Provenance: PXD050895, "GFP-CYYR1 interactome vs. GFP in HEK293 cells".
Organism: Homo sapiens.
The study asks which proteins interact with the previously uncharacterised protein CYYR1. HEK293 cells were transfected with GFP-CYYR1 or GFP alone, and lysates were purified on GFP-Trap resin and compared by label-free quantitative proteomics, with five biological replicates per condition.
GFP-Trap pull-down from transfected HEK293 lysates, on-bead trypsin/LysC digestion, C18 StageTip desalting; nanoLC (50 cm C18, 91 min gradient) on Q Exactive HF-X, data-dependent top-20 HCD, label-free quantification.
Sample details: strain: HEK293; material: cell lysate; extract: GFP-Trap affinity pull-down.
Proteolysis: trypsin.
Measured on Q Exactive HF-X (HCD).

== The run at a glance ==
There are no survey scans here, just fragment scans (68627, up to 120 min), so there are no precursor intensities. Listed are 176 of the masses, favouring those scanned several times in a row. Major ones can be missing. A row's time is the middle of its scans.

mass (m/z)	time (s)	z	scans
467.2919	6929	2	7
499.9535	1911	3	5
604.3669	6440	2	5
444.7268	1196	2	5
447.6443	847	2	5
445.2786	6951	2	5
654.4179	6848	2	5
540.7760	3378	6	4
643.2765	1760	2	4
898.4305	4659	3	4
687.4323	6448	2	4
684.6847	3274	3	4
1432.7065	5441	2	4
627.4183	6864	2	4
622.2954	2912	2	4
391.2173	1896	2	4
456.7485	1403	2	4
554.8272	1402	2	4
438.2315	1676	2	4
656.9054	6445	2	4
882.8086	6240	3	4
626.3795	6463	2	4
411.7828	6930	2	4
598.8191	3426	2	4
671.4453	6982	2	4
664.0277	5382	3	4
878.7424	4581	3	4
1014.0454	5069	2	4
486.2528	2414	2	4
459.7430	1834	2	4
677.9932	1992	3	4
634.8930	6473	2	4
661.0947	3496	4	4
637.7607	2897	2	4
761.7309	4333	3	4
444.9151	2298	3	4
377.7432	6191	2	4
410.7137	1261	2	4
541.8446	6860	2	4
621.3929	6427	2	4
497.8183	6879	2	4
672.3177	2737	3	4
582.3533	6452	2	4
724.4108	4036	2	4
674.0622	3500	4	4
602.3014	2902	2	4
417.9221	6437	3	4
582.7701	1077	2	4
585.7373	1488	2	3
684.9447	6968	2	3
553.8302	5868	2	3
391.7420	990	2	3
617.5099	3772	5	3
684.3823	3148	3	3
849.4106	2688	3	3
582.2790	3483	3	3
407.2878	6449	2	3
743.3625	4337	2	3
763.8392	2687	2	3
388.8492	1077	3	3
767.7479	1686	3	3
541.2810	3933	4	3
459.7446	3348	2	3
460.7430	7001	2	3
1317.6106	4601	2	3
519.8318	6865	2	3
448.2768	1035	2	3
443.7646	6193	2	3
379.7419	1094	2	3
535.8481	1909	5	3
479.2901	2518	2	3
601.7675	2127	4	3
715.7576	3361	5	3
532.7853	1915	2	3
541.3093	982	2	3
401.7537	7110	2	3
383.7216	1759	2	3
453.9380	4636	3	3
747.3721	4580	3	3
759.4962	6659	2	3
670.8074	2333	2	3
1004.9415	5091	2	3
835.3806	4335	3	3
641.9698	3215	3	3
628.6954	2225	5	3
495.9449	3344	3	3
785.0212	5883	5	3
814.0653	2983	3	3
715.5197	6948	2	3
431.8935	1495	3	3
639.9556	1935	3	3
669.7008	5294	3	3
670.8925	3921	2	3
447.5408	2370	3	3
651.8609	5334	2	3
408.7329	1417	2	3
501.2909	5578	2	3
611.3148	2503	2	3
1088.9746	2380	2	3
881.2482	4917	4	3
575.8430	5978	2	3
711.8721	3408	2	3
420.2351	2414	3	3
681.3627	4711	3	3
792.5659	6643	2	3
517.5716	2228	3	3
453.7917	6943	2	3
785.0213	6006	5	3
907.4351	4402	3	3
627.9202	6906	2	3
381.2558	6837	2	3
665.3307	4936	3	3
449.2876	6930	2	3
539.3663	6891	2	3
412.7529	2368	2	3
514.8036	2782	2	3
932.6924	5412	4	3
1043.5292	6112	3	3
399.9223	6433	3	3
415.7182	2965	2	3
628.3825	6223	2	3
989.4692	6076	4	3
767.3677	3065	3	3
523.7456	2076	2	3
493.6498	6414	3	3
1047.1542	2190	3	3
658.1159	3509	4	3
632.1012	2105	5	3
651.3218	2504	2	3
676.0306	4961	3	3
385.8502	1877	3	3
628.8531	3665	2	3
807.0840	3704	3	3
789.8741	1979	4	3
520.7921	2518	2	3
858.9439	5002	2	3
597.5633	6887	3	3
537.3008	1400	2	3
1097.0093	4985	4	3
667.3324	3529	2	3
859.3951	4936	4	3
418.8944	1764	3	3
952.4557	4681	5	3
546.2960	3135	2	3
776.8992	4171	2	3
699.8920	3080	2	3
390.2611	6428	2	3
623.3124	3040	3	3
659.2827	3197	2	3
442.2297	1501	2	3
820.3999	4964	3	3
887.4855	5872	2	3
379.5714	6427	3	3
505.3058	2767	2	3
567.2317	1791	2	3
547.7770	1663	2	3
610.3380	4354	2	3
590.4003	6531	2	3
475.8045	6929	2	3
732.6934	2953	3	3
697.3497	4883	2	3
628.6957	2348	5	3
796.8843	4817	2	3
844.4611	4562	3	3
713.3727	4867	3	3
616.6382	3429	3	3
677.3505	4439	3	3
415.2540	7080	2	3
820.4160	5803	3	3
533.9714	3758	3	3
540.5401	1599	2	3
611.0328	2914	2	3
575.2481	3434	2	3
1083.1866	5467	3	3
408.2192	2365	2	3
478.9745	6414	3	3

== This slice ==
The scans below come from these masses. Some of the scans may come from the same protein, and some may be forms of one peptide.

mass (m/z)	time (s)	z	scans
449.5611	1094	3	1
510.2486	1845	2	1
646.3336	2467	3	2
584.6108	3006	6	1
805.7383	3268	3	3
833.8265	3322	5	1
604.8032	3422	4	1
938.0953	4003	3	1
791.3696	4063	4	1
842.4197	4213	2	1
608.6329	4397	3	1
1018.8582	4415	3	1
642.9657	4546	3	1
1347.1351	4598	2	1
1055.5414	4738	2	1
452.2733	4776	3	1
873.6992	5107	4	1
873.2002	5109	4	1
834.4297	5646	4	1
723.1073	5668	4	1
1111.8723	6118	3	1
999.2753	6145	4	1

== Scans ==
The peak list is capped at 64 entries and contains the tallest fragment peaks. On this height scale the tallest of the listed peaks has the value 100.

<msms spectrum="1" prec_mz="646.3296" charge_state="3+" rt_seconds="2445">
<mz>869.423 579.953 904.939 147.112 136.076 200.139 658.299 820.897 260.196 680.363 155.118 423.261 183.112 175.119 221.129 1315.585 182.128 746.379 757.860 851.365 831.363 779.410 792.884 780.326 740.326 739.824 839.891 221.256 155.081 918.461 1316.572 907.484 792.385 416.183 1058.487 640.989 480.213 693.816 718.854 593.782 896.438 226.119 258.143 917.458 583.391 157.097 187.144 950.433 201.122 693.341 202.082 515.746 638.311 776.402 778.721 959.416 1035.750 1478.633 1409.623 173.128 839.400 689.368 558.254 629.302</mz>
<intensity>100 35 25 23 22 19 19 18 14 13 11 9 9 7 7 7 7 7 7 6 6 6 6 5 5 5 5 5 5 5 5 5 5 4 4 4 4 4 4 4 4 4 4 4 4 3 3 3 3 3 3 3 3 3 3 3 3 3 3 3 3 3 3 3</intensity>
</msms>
Leading candidate: KAPGFEREDQVGAEYLK
Confidence: 99%
Source protein: RING finger protein unkempt homolog (UNK, Q9C0B0)
Peak assignments: 136.076 Imm-Y; 147.112 y1+; 155.081 int PG; 157.097 int VG; 182.128 b2-H2O+; 183.112 b2-NH3+; 200.139 b2+; 226.119 int APG; 260.196 y2+; 423.261 y3+; 515.746 b9++; 579.953 y15+++; 680.363 y6+; 693.341 b13++; 718.854 y12++; 757.860 b14++; 792.385 y13++; 792.884 y13++ isotope; 820.897 y14++; 839.400 b15++; 869.423 y15++; 896.438 y16-NH3++; 904.939 y16++; 907.484 y8+

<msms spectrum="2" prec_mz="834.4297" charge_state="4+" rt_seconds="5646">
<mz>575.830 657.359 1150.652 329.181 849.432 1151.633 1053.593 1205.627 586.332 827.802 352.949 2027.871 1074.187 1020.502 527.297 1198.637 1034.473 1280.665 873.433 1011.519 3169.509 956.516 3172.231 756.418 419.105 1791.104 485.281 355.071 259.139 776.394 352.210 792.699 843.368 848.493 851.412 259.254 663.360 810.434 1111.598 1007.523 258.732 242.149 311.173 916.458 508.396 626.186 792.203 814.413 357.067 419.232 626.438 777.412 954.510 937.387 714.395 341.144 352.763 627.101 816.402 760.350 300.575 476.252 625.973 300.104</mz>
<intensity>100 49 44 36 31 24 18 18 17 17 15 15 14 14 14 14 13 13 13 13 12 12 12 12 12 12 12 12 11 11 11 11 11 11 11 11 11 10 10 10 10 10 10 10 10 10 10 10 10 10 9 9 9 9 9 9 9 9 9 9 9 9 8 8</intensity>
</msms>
Leading candidate: SIQFVDWCPTGFKVGINYQPPTVVPGGDLAK selected as M+1
Confidence: 60%
Source protein: Tubulin alpha-1B chain (TUBA1B, P68363) (or a close relative), if the peptide is right
Peak assignments: 311.173 b3-H2O+; 329.181 b3+; 476.252 b4+; 485.281 y5-H2O+; 527.297 y11++; 575.830 y12++; 657.359 y7+; 756.418 y8+; 1053.593 y11+; 1150.652 y12+

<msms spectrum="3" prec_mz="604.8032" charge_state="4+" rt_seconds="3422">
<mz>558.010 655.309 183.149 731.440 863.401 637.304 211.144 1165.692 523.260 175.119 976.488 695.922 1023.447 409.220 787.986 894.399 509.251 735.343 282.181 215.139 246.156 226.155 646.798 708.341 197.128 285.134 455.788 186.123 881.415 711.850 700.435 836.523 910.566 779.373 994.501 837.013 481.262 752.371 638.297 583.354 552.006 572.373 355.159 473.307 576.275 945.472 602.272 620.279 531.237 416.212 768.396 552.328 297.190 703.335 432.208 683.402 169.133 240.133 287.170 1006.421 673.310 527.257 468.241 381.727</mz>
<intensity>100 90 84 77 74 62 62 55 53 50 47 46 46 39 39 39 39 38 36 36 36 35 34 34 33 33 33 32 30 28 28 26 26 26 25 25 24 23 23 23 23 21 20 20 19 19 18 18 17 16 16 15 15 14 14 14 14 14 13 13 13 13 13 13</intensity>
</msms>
Leading candidate: Q[Deamidated]LFHPEQLITGKEDAANNYAR
Confidence: 90%
Other candidates: QLFHPEQ[Deamidated]LITGKEDAANNYAR, probability 5%
The peaks do not settle the modification site.
Source protein: Tubulin alpha-1B chain (TUBA1B, P68363) (or a close relative)
Peak assignments, taking the likeliest candidate: 175.119 y1+; 186.123 int GK; 215.139 a2+; 246.156 y2+; 285.134 int FH; 287.170 int TGK; 355.159 int PEQ; 409.220 y3+; 416.212 int TGKE; 432.208 b7-H2O++; 468.241 int PEQL; 509.251 b4-H2O+; 523.260 y4+; 527.257 b4+; 576.275 y10++; 620.279 y5-NH3+; 637.304 y5+; 646.798 y12-NH3++; 655.309 y12++; 703.335 y13-NH3++; 708.341 y6+; 711.850 y13++; 735.343 b6-H2O+; 768.396 y14++; 779.373 y7+; 863.401 b7-H2O+; 881.415 b7+; 894.399 y8+; 945.472 y17++; 976.488 b8-H2O+; 994.501 b8+; 1006.421 y9-NH3+; 1023.447 y9+

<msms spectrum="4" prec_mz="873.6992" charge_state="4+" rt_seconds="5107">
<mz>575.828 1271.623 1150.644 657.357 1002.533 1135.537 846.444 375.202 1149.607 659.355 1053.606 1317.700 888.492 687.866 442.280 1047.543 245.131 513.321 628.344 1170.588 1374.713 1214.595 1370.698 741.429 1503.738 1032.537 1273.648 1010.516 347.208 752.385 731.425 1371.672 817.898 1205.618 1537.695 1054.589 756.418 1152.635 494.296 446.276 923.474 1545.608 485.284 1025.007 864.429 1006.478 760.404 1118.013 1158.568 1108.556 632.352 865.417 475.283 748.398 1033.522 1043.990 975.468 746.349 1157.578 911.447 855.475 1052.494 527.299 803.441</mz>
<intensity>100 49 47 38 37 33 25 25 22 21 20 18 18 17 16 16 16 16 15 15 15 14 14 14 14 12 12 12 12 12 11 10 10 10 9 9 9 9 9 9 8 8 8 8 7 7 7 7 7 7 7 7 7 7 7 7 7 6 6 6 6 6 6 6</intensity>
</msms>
Leading candidate: RSIQFVDWCPTGFKVGINYQPPTVVPGGDLAK selected as M+2
Confidence: 55%
Other candidates: RSIQFVDWCPTGFKVGIN[Deamidated]YQPPTVVPGGDLAK selected as M+1, probability 20%; RSIQFVDWCPTGFKVGINYQ[Deamidated]PPTVVPGGDLAK selected as M+1, probability 15%
A deamidated peptide is hard to tell from a heavier isotope of the unmodified one.
Source protein: Tubulin alpha-1B chain (TUBA1B, P68363) (or a close relative)
Peak assignments, taking the likeliest candidate: 375.202 int QFV; 485.284 b4+; 494.296 int PPTVV; 527.299 y11++; 575.828 y12++; 632.352 b5+; 657.357 y7+; 731.425 b6+; 756.418 y8+; 846.444 b7+; 911.447 b16++; 1025.007 b18++; 1032.537 b8+; 1053.606 y11+; 1135.537 b9+; 1150.644 y12+; 1170.588 b20++; 1214.595 b10-H2O+; 1371.672 y26-NH3++; 1537.695 b13+

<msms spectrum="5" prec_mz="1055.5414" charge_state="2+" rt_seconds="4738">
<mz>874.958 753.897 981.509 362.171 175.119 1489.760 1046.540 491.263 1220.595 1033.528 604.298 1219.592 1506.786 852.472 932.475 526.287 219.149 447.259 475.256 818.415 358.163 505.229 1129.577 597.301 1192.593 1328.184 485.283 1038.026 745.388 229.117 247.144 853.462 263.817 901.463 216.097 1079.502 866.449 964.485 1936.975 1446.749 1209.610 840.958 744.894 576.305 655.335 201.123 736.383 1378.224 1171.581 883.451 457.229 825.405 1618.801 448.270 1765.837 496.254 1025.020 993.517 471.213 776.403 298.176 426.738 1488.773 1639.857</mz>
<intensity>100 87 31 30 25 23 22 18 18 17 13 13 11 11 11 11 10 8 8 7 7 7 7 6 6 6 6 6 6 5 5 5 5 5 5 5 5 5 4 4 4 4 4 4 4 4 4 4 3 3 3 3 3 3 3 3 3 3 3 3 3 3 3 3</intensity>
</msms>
Leading candidate: FVDLEPTVIDEVRTGTYR
Confidence: 99%
Source protein: Tubulin alpha-1B chain (TUBA1B, P68363) (or a close relative)
Peak assignments: 175.119 y1+; 201.123 int TV; 219.149 a2+; 229.117 int DL; 247.144 b2+; 298.176 int PTV; 358.163 int DLE; 362.171 b3+; 447.259 a4+; 457.229 int VDLE; 475.256 b4+; 496.254 y4+; 526.287 int PTVID; 576.305 a5+; 597.301 y5+; 604.298 b5+; 736.383 y6-NH3+; 744.894 y13-H2O++; 745.388 y13-NH3++; 753.897 y13++; 818.415 y14++; 852.472 y7+; 866.449 y15-NH3++; 874.958 y15++; 883.451 b8-H2O+; 901.463 b8+; 932.475 y16++; 964.485 y8-NH3+; 981.509 y8+; 1046.540 parent-H2O++; 1079.502 y9-NH3+; 1129.577 b10+; 1192.593 y10-NH3+; 1209.610 y10+; 1488.773 y13-H2O+; 1489.760 y13-NH3+; 1506.786 y13+; 1618.801 y14-NH3+

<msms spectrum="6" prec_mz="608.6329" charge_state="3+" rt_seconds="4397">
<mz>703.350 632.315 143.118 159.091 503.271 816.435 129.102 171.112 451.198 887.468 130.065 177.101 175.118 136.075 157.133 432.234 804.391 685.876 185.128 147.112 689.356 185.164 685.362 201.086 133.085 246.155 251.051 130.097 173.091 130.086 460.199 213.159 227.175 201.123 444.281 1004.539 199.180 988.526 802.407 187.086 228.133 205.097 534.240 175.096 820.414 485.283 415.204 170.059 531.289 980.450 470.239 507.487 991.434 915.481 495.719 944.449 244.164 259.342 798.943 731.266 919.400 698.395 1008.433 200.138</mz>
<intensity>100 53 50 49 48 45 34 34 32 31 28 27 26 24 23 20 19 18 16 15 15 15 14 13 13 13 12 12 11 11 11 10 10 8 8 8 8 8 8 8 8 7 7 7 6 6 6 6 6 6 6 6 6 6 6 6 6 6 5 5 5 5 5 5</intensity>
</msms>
Leading candidate: AVCM[Oxidation]LSNTTAIAEAWAR
Confidence: 99%
Source protein: Tubulin alpha-1B chain (TUBA1B, P68363) (or a close relative)
Peak assignments: 143.118 a2+; 157.133 int AI-CO; 159.091 Imm-W; 171.112 b2+; 173.091 int TA; 175.118 y1+; 185.128 int AI; 201.086 int AE; 201.123 int LS; 246.155 y2+; 251.051 int CM[Oxidation]; 415.204 y3-NH3+; 432.234 y3+; 470.239 b5-CH4SO+; 503.271 y4+; 534.240 b5+; 632.315 y5+; 703.350 y6+; 816.435 y7+; 887.468 y8+; 919.400 b9-H2O+; 944.449 b10-CH4SO+; 988.526 y9+

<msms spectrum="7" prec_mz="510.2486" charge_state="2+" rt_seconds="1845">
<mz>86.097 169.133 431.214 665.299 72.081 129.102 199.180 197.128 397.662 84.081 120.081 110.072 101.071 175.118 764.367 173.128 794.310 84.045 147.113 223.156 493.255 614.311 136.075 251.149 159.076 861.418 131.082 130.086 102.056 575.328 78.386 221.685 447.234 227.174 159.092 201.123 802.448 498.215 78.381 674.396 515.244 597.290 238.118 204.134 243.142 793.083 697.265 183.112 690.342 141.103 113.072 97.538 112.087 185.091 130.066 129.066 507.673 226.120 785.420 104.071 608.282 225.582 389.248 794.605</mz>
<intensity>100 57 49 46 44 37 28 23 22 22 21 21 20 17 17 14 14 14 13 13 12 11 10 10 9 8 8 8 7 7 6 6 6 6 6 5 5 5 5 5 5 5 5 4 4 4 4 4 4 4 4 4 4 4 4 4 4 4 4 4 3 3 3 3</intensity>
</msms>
Leading candidate: ASPVGDGNFR
Confidence: 99%
Source protein: C2 domain-containing protein 5 (C2CD5, Q86YS7)
Peak assignments: 72.081 Imm-V; 112.087 Imm-R-NH3; 120.081 Imm-F; 131.082 a2+; 159.076 b2+; 175.118 y1+; 238.118 b3-H2O+; 431.214 y8++; 493.255 y4+; 608.282 y5+; 665.299 y6+; 764.367 y7+; 861.418 y8+
Likely co-fragmented peptide: KEEQVIQVWNKK (3+), giving 147.113 y1+; 389.248 y3+; 515.244 b4+; 575.328 y4+; 614.311 b5+; 674.396 y5+

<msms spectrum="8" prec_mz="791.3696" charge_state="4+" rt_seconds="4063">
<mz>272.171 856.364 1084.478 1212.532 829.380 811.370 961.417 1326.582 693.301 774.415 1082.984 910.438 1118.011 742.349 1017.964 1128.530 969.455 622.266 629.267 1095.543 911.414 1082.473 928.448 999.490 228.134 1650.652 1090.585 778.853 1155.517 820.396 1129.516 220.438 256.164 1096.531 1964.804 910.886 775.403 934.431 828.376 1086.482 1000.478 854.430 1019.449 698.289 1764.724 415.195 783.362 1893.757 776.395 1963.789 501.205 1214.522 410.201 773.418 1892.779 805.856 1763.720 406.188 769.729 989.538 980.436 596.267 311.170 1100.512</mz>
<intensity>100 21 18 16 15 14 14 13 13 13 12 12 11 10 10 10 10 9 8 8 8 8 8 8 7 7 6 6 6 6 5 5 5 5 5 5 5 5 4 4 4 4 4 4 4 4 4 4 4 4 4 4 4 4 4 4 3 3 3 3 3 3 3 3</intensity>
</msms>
Leading candidate: AYHEQLSVAEITNACFEPANQM[Oxidation]VKCD[Dehydrated]PR
Confidence: 15%
Other candidates: AYHEQLSVAEITNACFE[Dehydrated]PANQM[Oxidation]VKCDPR, probability 15%
The peaks do not settle the modification site.
Source protein: Tubulin alpha-1B chain (TUBA1B, P68363) (or a close relative), if the peptide is right
Peak assignments, taking the likeliest candidate: 272.171 y2+; 406.188 b7-H2O++; 415.195 b7++; 501.205 b4+; 629.267 b5+; 742.349 b6+; 811.370 b7-H2O+; 828.376 y7-H2O+; 829.380 b7+; 910.438 b8-H2O+; 910.886 y16++; 911.414 b8-NH3+; 928.448 b8+; 961.417 y17++; 999.490 b9+; 1017.964 y18++; 1082.473 y19++; 1082.984 y19++ isotope; 1086.482 b20-NH3++; 1118.011 y20++; 1128.530 b10+

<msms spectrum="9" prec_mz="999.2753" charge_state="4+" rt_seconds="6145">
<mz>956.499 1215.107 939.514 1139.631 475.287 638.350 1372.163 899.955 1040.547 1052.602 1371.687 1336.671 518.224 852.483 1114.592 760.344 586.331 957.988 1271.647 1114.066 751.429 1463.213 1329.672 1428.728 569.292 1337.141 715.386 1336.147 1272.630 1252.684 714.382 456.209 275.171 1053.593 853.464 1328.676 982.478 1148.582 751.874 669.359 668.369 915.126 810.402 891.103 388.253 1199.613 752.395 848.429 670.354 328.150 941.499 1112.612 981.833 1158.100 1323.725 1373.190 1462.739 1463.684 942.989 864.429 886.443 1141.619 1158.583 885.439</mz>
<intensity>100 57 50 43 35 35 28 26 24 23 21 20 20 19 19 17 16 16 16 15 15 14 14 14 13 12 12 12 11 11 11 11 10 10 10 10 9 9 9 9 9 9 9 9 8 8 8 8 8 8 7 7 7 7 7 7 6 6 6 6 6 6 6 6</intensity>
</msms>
Leading candidate: LQEELERLHAGPEPQALPAFSDLEALSLSTLYSLQK
Confidence: 99%
Source protein: RING finger protein unkempt homolog (UNK, Q9C0B0)
Peak assignments: 275.171 y2+; 388.253 y3+; 475.287 y4+; 518.224 int PAFSD; 638.350 y5+; 670.354 b18+++; 751.429 y6+; 751.874 b13++; 810.402 b22+++; 852.483 y7+; 864.429 b15++; 891.103 b24+++; 899.955 b16++; 939.514 y8+; 956.499 b17++; 957.988 y17++; 1040.547 b19++; 1052.602 y9+; 1114.066 b20++; 1139.631 y10+; 1148.582 b21-H2O++; 1215.107 b22++; 1271.647 b23++; 1336.147 b24++; 1371.687 b25++; 1462.739 b27-H2O++; 1463.213 b27-NH3++

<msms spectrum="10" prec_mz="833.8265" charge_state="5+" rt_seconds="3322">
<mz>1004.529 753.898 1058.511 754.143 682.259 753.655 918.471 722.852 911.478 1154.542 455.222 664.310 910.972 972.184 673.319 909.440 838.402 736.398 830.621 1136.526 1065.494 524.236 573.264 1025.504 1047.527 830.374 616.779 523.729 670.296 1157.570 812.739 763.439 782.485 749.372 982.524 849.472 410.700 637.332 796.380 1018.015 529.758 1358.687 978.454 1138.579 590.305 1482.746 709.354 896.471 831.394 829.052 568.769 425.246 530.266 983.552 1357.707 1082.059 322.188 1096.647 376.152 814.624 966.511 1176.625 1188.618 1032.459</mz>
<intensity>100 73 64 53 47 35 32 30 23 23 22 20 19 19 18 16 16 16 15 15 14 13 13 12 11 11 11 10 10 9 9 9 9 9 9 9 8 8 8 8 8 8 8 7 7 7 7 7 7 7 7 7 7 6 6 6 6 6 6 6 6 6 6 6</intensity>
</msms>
Leading candidate: [Acetyl]-SKGPGPGGSAASSAPPAATAQVLQAQPEKPQHYTYLKEFR
Confidence: 90%
Source protein: RING finger protein unkempt homolog (UNK, Q9C0B0)
Peak assignments: 322.188 y2+; 410.700 b10-H2O++; 455.222 b11++; 568.769 b14-H2O++; 749.372 b9-H2O+; 796.380 b19++; 838.402 b10+; 909.440 b11+; 918.471 y14++; 972.184 y25+++; 978.454 b12-H2O+; 982.524 y15++; 1004.529 y26+++; 1018.015 y16++; 1065.494 b13-H2O+; 1082.059 y17++; 1136.526 b14-H2O+; 1138.579 y18++; 1154.542 b14+

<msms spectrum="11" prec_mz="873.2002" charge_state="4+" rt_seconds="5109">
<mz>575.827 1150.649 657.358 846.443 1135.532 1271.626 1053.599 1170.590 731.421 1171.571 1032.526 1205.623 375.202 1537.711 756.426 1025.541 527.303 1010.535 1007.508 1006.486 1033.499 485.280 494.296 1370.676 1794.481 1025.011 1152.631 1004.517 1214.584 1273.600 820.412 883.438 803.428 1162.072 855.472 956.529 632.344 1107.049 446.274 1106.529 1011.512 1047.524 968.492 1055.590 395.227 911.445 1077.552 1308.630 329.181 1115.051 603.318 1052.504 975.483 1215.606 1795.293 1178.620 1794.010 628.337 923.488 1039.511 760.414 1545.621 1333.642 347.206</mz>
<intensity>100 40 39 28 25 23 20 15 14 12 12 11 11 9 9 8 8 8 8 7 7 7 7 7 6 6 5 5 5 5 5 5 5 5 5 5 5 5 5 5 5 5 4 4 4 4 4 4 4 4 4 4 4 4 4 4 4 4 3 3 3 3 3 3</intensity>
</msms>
Leading candidate: RSIQFVDWCPTGFKVGINYQPPTVVPGGDLAK
Confidence: 90%
Source protein: Tubulin alpha-1B chain (TUBA1B, P68363) (or a close relative)
Peak assignments: 329.181 y7++; 375.202 int QFV; 395.227 int PPTV; 485.280 b4+; 494.296 int PPTVV; 527.303 y11++; 575.827 y12++; 632.344 b5+; 657.358 y7+; 731.421 b6+; 756.426 y8+; 846.443 b7+; 911.445 b16++; 956.529 y10+; 1025.011 b18++; 1032.526 b8+; 1053.599 y11+; 1135.532 b9+; 1150.649 y12+; 1162.072 b20-NH3++; 1170.590 b20++; 1214.584 b10-H2O+; 1333.642 b11+; 1537.711 b13+

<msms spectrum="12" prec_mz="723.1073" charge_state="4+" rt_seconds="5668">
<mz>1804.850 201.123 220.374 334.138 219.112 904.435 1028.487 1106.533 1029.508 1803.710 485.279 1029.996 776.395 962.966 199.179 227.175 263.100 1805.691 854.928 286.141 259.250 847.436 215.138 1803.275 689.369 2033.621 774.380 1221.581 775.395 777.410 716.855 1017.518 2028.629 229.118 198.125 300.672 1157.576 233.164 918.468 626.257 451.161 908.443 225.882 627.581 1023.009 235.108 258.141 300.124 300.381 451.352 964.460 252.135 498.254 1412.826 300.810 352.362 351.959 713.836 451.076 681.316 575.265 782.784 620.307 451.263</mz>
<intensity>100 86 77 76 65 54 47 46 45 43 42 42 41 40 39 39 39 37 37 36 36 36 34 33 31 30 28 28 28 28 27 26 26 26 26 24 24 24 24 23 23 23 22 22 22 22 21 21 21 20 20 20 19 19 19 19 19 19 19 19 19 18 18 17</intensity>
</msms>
Leading candidate: AFDLGATGVMTDYPTKLRDFLHNFSA selected as M+2
Confidence: 90%
Source protein: Lysophospholipase D GDPD1 (GDPD1, Q8N9F7)
Peak assignments: 219.112 b2+; 334.138 b3+; 575.265 y5+; 854.928 y14++; 904.435 b24+++; 962.966 y16++; 1028.487 y17++; 1106.533 y9+

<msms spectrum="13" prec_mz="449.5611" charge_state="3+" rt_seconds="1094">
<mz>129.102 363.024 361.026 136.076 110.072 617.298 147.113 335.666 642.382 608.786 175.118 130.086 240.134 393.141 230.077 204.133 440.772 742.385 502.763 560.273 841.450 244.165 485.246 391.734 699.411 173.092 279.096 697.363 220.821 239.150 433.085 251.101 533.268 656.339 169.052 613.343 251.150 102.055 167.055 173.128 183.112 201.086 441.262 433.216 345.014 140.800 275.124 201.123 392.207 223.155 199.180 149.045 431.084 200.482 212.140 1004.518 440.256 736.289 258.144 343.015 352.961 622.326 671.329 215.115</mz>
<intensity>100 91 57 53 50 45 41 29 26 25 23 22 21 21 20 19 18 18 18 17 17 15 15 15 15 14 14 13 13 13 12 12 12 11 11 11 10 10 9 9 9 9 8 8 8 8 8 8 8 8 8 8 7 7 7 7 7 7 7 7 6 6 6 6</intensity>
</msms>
Leading candidate: INDYVEKGSHGK
Confidence: 99%
Source protein: Alpha-1-antiproteinase (SERPINA1, P34955, Bos taurus), a common contaminant
Peak assignments: 102.055 Imm-E; 110.072 Imm-H; 129.102 y1-H2O+; 130.086 y1-NH3+; 136.076 Imm-Y; 147.113 y1+; 204.133 y2+; 393.141 int NDY; 485.246 y5+; 502.763 y9++; 560.273 y10++; 608.786 y11-NH3++; 613.343 y6+; 617.298 y11++; 742.385 y7+; 841.450 y8+; 1004.518 y9+

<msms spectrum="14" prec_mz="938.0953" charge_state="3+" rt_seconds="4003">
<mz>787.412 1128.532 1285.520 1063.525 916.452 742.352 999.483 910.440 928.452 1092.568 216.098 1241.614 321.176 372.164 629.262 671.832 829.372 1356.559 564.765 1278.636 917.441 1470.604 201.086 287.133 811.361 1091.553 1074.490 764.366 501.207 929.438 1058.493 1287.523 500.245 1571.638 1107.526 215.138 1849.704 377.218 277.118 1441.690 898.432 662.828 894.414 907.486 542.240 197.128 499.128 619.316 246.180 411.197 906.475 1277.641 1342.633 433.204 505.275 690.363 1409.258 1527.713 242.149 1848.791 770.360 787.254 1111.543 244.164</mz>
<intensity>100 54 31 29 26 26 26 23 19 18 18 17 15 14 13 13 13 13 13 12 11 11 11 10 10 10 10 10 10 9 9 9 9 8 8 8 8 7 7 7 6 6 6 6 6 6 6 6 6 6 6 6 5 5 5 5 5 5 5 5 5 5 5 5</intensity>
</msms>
Leading candidate: AYHEQLSVAEITNAC[Cysteinyl]FEPANQMVK
Confidence: 90%
Source protein: Tubulin alpha-1B chain (TUBA1B, P68363) (or a close relative)
Peak assignments: 197.128 int IT-H2O; 201.086 int AE; 215.138 int IT; 216.098 int TN; 242.149 int QL; 246.180 y2+; 277.118 int FE; 287.133 int TNA; 372.164 b3+; 377.218 y3+; 411.197 int PANQ; 499.128 int C[Cysteinyl]FE; 500.245 b9++; 501.207 b4+; 505.275 y4+; 564.765 b10++; 619.316 y5+; 629.262 b5+; 662.828 b12-H2O++; 671.832 b12++; 690.363 y6+; 742.352 b6+; 764.366 b14++; 787.412 y7+; 811.361 b7-H2O+; 829.372 b7+; 898.432 y8-H2O+; 910.440 b8-H2O+; 916.452 y8+; 928.452 b8+; 999.483 b9+; 1063.525 y9+; 1128.532 b10+; 1241.614 b11+; 1285.520 y10+; 1342.633 b12+; 1356.559 y11+; 1470.604 y12+; 1527.713 b14+; 1571.638 y13+

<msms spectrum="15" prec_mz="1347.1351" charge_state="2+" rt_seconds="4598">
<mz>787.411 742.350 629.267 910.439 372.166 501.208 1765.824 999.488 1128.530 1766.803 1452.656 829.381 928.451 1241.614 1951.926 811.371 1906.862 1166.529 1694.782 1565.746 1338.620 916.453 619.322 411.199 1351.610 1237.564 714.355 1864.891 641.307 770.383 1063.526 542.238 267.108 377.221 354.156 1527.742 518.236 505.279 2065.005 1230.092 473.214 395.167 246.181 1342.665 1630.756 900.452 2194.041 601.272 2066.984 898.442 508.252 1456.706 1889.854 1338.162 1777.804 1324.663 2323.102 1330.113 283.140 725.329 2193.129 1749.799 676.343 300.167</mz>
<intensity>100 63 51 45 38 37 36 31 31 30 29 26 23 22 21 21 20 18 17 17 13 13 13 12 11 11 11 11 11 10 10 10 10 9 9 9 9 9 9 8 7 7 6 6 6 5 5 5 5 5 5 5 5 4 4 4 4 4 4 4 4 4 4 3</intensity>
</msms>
Relative to scan 14, this peptide measures about 119.01 Da lighter. Shared peaks include that scan's b14+, y2+, y3+, y4+, y5+, y7+, y8+ and y9+. Moved by the same mass: scan 14's y10+ to 1166.529, y11+ to 1237.564, y12+ to 1351.610, y13+ to 1452.656.
Leading candidate: AYHEQLSVAEITNACFEPANQMVK
Confidence: 99%
Source protein: Tubulin alpha-1B chain (TUBA1B, P68363) (or a close relative)
Peak assignments: 246.181 y2+; 267.108 int HE; 283.140 int PAN; 354.156 b3-H2O+; 372.166 b3+; 377.221 y3+; 395.167 int HEQ; 411.199 int PANQ; 473.214 a4+; 501.208 b4+; 505.279 y4+; 508.252 int HEQL; 542.238 int PANQM; 601.272 a5+; 619.322 y5+; 629.267 b5+; 641.307 int PANQMV; 714.355 a6+; 725.329 b6-NH3+; 742.350 b6+; 770.383 y7-NH3+; 787.411 y7+; 811.371 b7-H2O+; 829.381 b7+; 898.442 y8-H2O+; 900.452 a8+; 910.439 b8-H2O+; 916.453 y8+; 928.451 b8+; 999.488 b9+; 1063.526 y9+; 1128.530 b10+; 1166.529 y10+; 1230.092 y22++; 1237.564 y11+; 1241.614 b11+; 1338.620 parent-NH3++; 1342.665 b12+; 1351.610 y12+; 1452.656 y13+; 1456.706 b13+; 1527.742 b14+; 1565.746 y14+; 1630.756 b15+; 1694.782 y15+; 1765.824 y16+; 1777.804 b16+; 1864.891 y17+; 1906.862 b17+; 1951.926 y18+; 2065.005 y19+

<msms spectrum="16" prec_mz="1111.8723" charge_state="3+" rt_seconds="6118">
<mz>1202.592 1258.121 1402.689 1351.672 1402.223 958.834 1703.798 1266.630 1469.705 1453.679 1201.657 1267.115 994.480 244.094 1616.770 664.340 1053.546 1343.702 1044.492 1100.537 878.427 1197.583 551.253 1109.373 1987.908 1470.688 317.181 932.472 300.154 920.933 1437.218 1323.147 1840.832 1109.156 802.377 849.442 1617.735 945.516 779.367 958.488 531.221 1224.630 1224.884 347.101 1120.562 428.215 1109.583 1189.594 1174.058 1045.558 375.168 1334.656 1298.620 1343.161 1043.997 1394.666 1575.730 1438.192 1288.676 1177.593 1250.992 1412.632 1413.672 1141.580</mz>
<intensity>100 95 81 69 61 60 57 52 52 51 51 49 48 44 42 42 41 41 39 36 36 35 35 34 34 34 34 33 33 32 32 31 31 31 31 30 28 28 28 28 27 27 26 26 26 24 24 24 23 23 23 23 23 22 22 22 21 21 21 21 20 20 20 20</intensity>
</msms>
Leading candidate: LADQCTGLQGFLVFHSFGGGTGSGFTSLLMER
Confidence: 99%
Source protein: Tubulin alpha-1B chain (TUBA1B, P68363) (or a close relative)
Peak assignments: 300.154 b3+; 347.101 int DQC; 375.168 int CTGL; 428.215 b4+; 531.221 b5+; 802.377 b8+; 849.442 y7+; 920.933 y18++; 994.480 y19++; 1043.997 y20++; 1044.492 y20++ isotope; 1053.546 y9+; 1100.537 y21++; 1174.058 y22++; 1197.583 y11+; 1202.592 y23++; 1258.121 y24-NH3++; 1266.630 y24++; 1298.620 y12+; 1323.147 y25++; 1343.161 y26-NH3++; 1351.672 y26++; 1394.666 y14-H2O+; 1402.223 y27++; 1453.679 y28++; 1469.705 y15+; 1616.770 y16+; 1703.798 y17+; 1840.832 y18+; 1987.908 y19+

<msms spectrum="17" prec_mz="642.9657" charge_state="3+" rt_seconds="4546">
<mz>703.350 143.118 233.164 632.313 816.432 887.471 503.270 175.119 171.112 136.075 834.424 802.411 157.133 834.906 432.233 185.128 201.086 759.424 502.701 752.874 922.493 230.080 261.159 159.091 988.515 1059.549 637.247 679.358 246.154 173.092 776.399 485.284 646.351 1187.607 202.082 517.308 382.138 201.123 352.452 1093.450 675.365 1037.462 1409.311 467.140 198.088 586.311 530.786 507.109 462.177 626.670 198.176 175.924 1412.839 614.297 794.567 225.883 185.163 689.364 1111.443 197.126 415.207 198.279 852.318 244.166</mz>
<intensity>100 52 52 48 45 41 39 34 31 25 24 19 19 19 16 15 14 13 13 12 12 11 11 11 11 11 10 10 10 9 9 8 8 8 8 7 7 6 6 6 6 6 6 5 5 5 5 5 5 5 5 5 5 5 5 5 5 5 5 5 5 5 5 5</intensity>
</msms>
Relative to scan 6, the neutral mass is about 103.00 Da heavier. The peaks in common include that scan's y2+, y3+, y4+, y5+, y6+, y7+, y8+ and y9+. Moved by the same mass: scan 6's b5+ to 637.247.
Leading candidate: AVC[Cysteinyl]MLSNTTAIAEAWAR
Confidence: 85%
Source protein: Tubulin alpha-1B chain (TUBA1B, P68363) (or a close relative)
Peak assignments: 143.118 a2+; 157.133 int AI-CO; 159.091 Imm-W; 171.112 b2+; 173.092 int TA; 175.119 y1+; 185.128 int AI; 201.086 int AE; 201.123 int LS; 202.082 int SN; 246.154 y2+; 415.207 y3-NH3+; 432.233 y3+; 467.140 int C[Cysteinyl]ML; 503.270 y4+; 614.297 y5-H2O+; 632.313 y5+; 637.247 b5+; 703.350 y6+; 816.432 y7+; 887.471 y8+; 988.515 y9+; 1093.450 b10-H2O+; 1111.443 b10+

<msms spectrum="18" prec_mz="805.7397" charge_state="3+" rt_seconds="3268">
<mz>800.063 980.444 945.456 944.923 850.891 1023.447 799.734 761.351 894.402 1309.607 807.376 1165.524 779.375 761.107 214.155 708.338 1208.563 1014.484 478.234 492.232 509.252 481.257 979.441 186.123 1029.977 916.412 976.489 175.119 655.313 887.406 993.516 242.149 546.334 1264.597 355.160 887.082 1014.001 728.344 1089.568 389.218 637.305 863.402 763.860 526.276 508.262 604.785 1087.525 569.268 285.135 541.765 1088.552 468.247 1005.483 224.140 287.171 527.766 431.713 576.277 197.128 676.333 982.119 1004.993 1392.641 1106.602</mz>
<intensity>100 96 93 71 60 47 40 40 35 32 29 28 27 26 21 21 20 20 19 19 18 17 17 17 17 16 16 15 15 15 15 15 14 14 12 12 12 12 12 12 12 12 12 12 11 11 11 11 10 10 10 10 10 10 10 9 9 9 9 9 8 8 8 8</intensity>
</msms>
Relative to scan 3, the neutral mass is about 0.99 Da lighter. Recurring here: that scan's y5+, y6+, y7+, y8+, y9+, y10++, y12++ and y17++. Shifted by that mass: that scan's b4+ to 526.276, b8+ to 993.516.
Leading candidate: QLFHPEQLITGKEDAANNYAR
Confidence: 99%
Source protein: Tubulin alpha-1B chain (TUBA1B, P68363) (or a close relative)
Peak assignments: 175.119 y1+; 186.123 int GK; 214.155 a2+; 224.140 b2-H2O+; 242.149 b2+; 285.135 int FH; 287.171 int TGK; 355.160 int PEQ; 389.218 b3+; 431.713 b7-H2O++; 468.247 int PEQL; 508.262 b4-H2O+; 509.252 b4-NH3+; 526.276 b4+; 576.277 y10++; 604.785 y11++; 637.305 y5+; 655.313 y12++; 676.333 y18+++; 708.338 y6+; 779.375 y7+; 799.734 parent-H2O+++; 800.063 parent-NH3+++; 863.402 b7-NH3+; 894.402 y8+; 945.456 y17++; 976.489 b8-NH3+; 993.516 b8+; 1004.993 y18-H2O++; 1005.483 y18-NH3++; 1014.001 y18++; 1023.447 y9+; 1087.525 y19++; 1089.568 b9-NH3+; 1106.602 b9+; 1208.563 y11+; 1309.607 y12+

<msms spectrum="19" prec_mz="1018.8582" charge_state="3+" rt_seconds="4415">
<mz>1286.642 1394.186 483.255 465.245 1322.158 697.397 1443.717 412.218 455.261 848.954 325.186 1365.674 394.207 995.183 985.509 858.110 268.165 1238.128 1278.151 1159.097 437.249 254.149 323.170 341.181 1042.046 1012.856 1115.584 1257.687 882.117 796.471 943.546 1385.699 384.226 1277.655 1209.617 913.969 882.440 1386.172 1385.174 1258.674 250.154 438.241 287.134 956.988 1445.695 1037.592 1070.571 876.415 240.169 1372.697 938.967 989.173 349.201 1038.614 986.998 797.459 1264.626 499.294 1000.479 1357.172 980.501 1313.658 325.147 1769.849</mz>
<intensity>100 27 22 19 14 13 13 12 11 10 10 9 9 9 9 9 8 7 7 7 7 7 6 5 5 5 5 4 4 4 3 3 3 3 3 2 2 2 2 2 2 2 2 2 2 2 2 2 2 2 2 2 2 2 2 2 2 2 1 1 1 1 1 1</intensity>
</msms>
Leading candidate: APVGSAPGTSFLGSEPARDNSLFVPTPVQR
Confidence: 99%
Source protein: Phytanoyl-CoA dioxygenase domain-containing protein 1 (PHYHD1, Q5SRE7)
Peak assignments: 240.169 a3+; 250.154 y4++; 254.149 int PVG; 268.165 b3+; 325.186 b4+; 341.181 int PVGS; 349.201 y6++; 394.207 b5-H2O+; 412.218 b5+; 455.261 a6+; 465.245 b6-H2O+; 483.255 b6+; 499.294 y4+; 697.397 y6+; 796.471 y7+; 848.954 y15++; 943.546 y8+; 956.988 y17++; 985.509 y18++; 1012.856 parent-H2O+++; 1038.614 y9-H2O+; 1042.046 y19++; 1115.584 y20++; 1159.097 y21++; 1209.617 y22++; 1238.128 y23++; 1257.687 y11+; 1277.655 y24-H2O++; 1278.151 y24-NH3++; 1286.642 y24++; 1313.658 y25-NH3++; 1322.158 y25++; 1357.172 y26-NH3++; 1365.674 y26++; 1372.697 y12+; 1385.174 y27-H2O++; 1385.699 y27-NH3++; 1394.186 y27++; 1443.717 y28++

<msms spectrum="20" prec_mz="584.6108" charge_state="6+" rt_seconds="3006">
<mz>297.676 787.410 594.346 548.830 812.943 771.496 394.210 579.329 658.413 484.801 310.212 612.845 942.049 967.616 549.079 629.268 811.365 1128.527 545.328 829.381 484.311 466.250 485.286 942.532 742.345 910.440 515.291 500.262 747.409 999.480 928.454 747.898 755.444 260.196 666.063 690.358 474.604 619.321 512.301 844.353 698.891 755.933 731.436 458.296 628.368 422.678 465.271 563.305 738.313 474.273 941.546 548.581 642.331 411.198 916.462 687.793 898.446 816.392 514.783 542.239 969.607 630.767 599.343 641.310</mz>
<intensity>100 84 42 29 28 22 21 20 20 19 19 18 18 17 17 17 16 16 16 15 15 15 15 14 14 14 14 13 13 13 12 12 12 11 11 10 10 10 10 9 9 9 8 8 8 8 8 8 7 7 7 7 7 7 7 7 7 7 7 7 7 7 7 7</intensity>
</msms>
Against scan 15, this peptide measures about 809.37 Da heavier. The peaks in common include scan 15's b5+, b6+, b7+, b8+, b9+ and b10+.
Leading candidate: AYHEQLSVAEITNACFEPANQM[Oxidation]VKCDPRHGK
Confidence: 60%
Source protein: Tubulin alpha-1B chain (TUBA1B, P68363) (or a close relative), if the peptide is right
Peak assignments: 297.676 y5++; 411.198 int PANQ; 594.346 y5+; 629.268 b5+; 742.345 b6+; 811.365 b7-H2O+; 829.381 b7+; 910.440 b8-H2O+; 928.454 b8+; 999.480 b9+; 1128.527 b10+

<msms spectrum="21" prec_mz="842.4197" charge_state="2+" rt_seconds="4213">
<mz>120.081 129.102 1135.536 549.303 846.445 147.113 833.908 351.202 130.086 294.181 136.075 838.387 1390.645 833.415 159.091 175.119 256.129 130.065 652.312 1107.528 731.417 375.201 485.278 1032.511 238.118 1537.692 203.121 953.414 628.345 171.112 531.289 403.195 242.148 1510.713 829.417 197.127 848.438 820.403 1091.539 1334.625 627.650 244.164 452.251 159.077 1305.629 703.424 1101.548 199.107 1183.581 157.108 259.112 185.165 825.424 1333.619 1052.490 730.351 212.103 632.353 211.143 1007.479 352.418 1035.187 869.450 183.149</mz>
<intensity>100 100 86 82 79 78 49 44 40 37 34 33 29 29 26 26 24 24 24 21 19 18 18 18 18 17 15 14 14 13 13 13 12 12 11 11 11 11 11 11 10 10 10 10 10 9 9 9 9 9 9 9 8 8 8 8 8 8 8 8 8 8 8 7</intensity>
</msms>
Compared with scan 11, the neutral mass is about 1805.95 Da lighter. Shared peaks include that scan's b4+, b5+, b6+, b7+, b8+, b9+ and b11+.
Leading candidate: RSIQFVDWCPTGFK
Confidence: 99%
Source protein: Tubulin alpha-1B chain (TUBA1B, P68363) (or a close relative)
Peak assignments: 120.081 Imm-F; 129.102 y1-H2O+; 130.086 y1-NH3+; 147.113 y1+; 159.077 int TG; 159.091 Imm-W; 171.112 int PT-CO; 199.107 int PT; 238.118 int PTG-H2O; 242.148 int IQ; 256.129 int PTG; 294.181 y2+; 351.202 y3+; 375.201 int QFV; 403.195 int PTGF; 452.251 y4+; 485.278 b4+; 531.289 y5-H2O+; 549.303 y5+; 632.353 b5+; 652.312 y6+; 703.424 a6+; 731.417 b6+; 829.417 b7-NH3+; 833.415 parent-H2O++; 833.908 parent-NH3++; 838.387 y7+; 846.445 b7+; 953.414 y8+; 1032.511 b8+; 1052.490 y9+; 1135.536 b9+; 1333.619 b11+; 1334.625 b11+ isotope; 1390.645 b12+; 1510.713 y13-NH3+

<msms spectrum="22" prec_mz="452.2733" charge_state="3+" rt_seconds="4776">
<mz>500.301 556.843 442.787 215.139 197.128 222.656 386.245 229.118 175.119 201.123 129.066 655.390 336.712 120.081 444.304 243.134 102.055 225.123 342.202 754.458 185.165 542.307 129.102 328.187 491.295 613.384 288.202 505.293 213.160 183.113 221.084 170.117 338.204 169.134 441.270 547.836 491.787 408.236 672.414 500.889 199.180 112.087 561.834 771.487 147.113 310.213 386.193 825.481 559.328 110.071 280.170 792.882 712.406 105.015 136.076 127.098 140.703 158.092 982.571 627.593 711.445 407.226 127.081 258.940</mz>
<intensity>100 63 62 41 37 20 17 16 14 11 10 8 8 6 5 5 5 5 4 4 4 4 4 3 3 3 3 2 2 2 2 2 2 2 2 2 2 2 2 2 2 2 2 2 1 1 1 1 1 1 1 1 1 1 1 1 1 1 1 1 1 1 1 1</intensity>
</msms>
Leading candidate: EIIDLVLDRIR
Confidence: 99%
Source protein: Tubulin alpha-1B chain (TUBA1B, P68363) (or a close relative)
Peak assignments: 102.055 a1+; 112.087 Imm-R-NH3; 158.092 y1-NH3+; 175.119 y1+; 185.165 int LV-CO; 201.123 int ID-CO; 213.160 int LV; 215.139 a2+; 222.656 y3++; 225.123 b2-H2O+; 229.118 int ID; 243.134 b2+; 280.170 y4++; 288.202 y2+; 328.187 int DLV; 336.712 y5++; 338.204 b3-H2O+; 342.202 int IID; 386.245 y6++; 441.270 int IDLV; 442.787 y7++; 444.304 y3+; 491.295 y8-H2O++; 491.787 y8-NH3++; 500.301 y8++; 542.307 y4-NH3+; 547.836 y9-H2O++; 556.843 y9++; 559.328 y4+; 613.384 y10++; 655.390 y5-NH3+; 672.414 y5+; 754.458 y6-NH3+; 771.487 y6+; 982.571 y8-NH3+

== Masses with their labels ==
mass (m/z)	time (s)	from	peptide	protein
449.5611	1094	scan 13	INDYVEKGSHGK	SERPINA1 of Bos taurus, a contaminant
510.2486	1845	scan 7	ASPVGDGNFR	C2CD5
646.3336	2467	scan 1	KAPGFEREDQVGAEYLK	UNK
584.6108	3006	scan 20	AYHEQLSVAEITNACFEPANQM[Oxidation]VKCDPRHGK (uncertain)	TUBA1B (or a close relative), if the peptide is right
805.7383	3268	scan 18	QLFHPEQLITGKEDAANNYAR	TUBA1B (or a close relative)
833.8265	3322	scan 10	[Acetyl]-SKGPGPGGSAASSAPPAATAQVLQAQPEKPQHYTYLKEFR	UNK
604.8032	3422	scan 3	Q[Deamidated]LFHPEQLITGKEDAANNYAR (site uncertain)	TUBA1B (or a close relative)
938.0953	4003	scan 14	AYHEQLSVAEITNAC[Cysteinyl]FEPANQMVK	TUBA1B (or a close relative)
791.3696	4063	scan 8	AYHEQLSVAEITNACFEPANQM[Oxidation]VKCD[Dehydrated]PR (only a guess)	TUBA1B (or a close relative), if the peptide is right
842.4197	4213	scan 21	RSIQFVDWCPTGFK	TUBA1B (or a close relative)
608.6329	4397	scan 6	AVCM[Oxidation]LSNTTAIAEAWAR	TUBA1B (or a close relative)
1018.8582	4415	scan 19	APVGSAPGTSFLGSEPARDNSLFVPTPVQR	PHYHD1
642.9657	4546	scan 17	AVC[Cysteinyl]MLSNTTAIAEAWAR	TUBA1B (or a close relative)
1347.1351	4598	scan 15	AYHEQLSVAEITNACFEPANQMVK	TUBA1B (or a close relative)
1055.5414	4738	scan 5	FVDLEPTVIDEVRTGTYR	TUBA1B (or a close relative)
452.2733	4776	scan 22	EIIDLVLDRIR	TUBA1B (or a close relative)
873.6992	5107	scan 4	RSIQFVDWCPTGFKVGINYQPPTVVPGGDLAK selected as M+2 (uncertain)	TUBA1B (or a close relative)
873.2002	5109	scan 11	RSIQFVDWCPTGFKVGINYQPPTVVPGGDLAK	TUBA1B (or a close relative)
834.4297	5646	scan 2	SIQFVDWCPTGFKVGINYQPPTVVPGGDLAK selected as M+1 (uncertain)	TUBA1B (or a close relative), if the peptide is right
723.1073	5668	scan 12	AFDLGATGVMTDYPTKLRDFLHNFSA selected as M+2	GDPD1
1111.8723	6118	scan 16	LADQCTGLQGFLVFHSFGGGTGSGFTSLLMER	TUBA1B (or a close relative)
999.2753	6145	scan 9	LQEELERLHAGPEPQALPAFSDLEALSLSTLYSLQK	UNK

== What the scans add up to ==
- Scans 1, 9 and 10: 3 peptides of RING finger protein unkempt homolog (UNK, Q9C0B0). These scans cover residues 2-41, 414-430 and 713-748 of its 810 residues.
- Scans 3, 4, 5, 6, 11, 14, 15, 16, 17, 18, 21 and 22: 8 peptides of Tubulin alpha-1B chain (TUBA1B, P68363). These scans cover residues 67-105, 113-123, 125-156, 281-304, 339-370 and 374-390 of its 451 residues. Each could also come from a close relative. Scans 2, 8 and 20 may belong here too.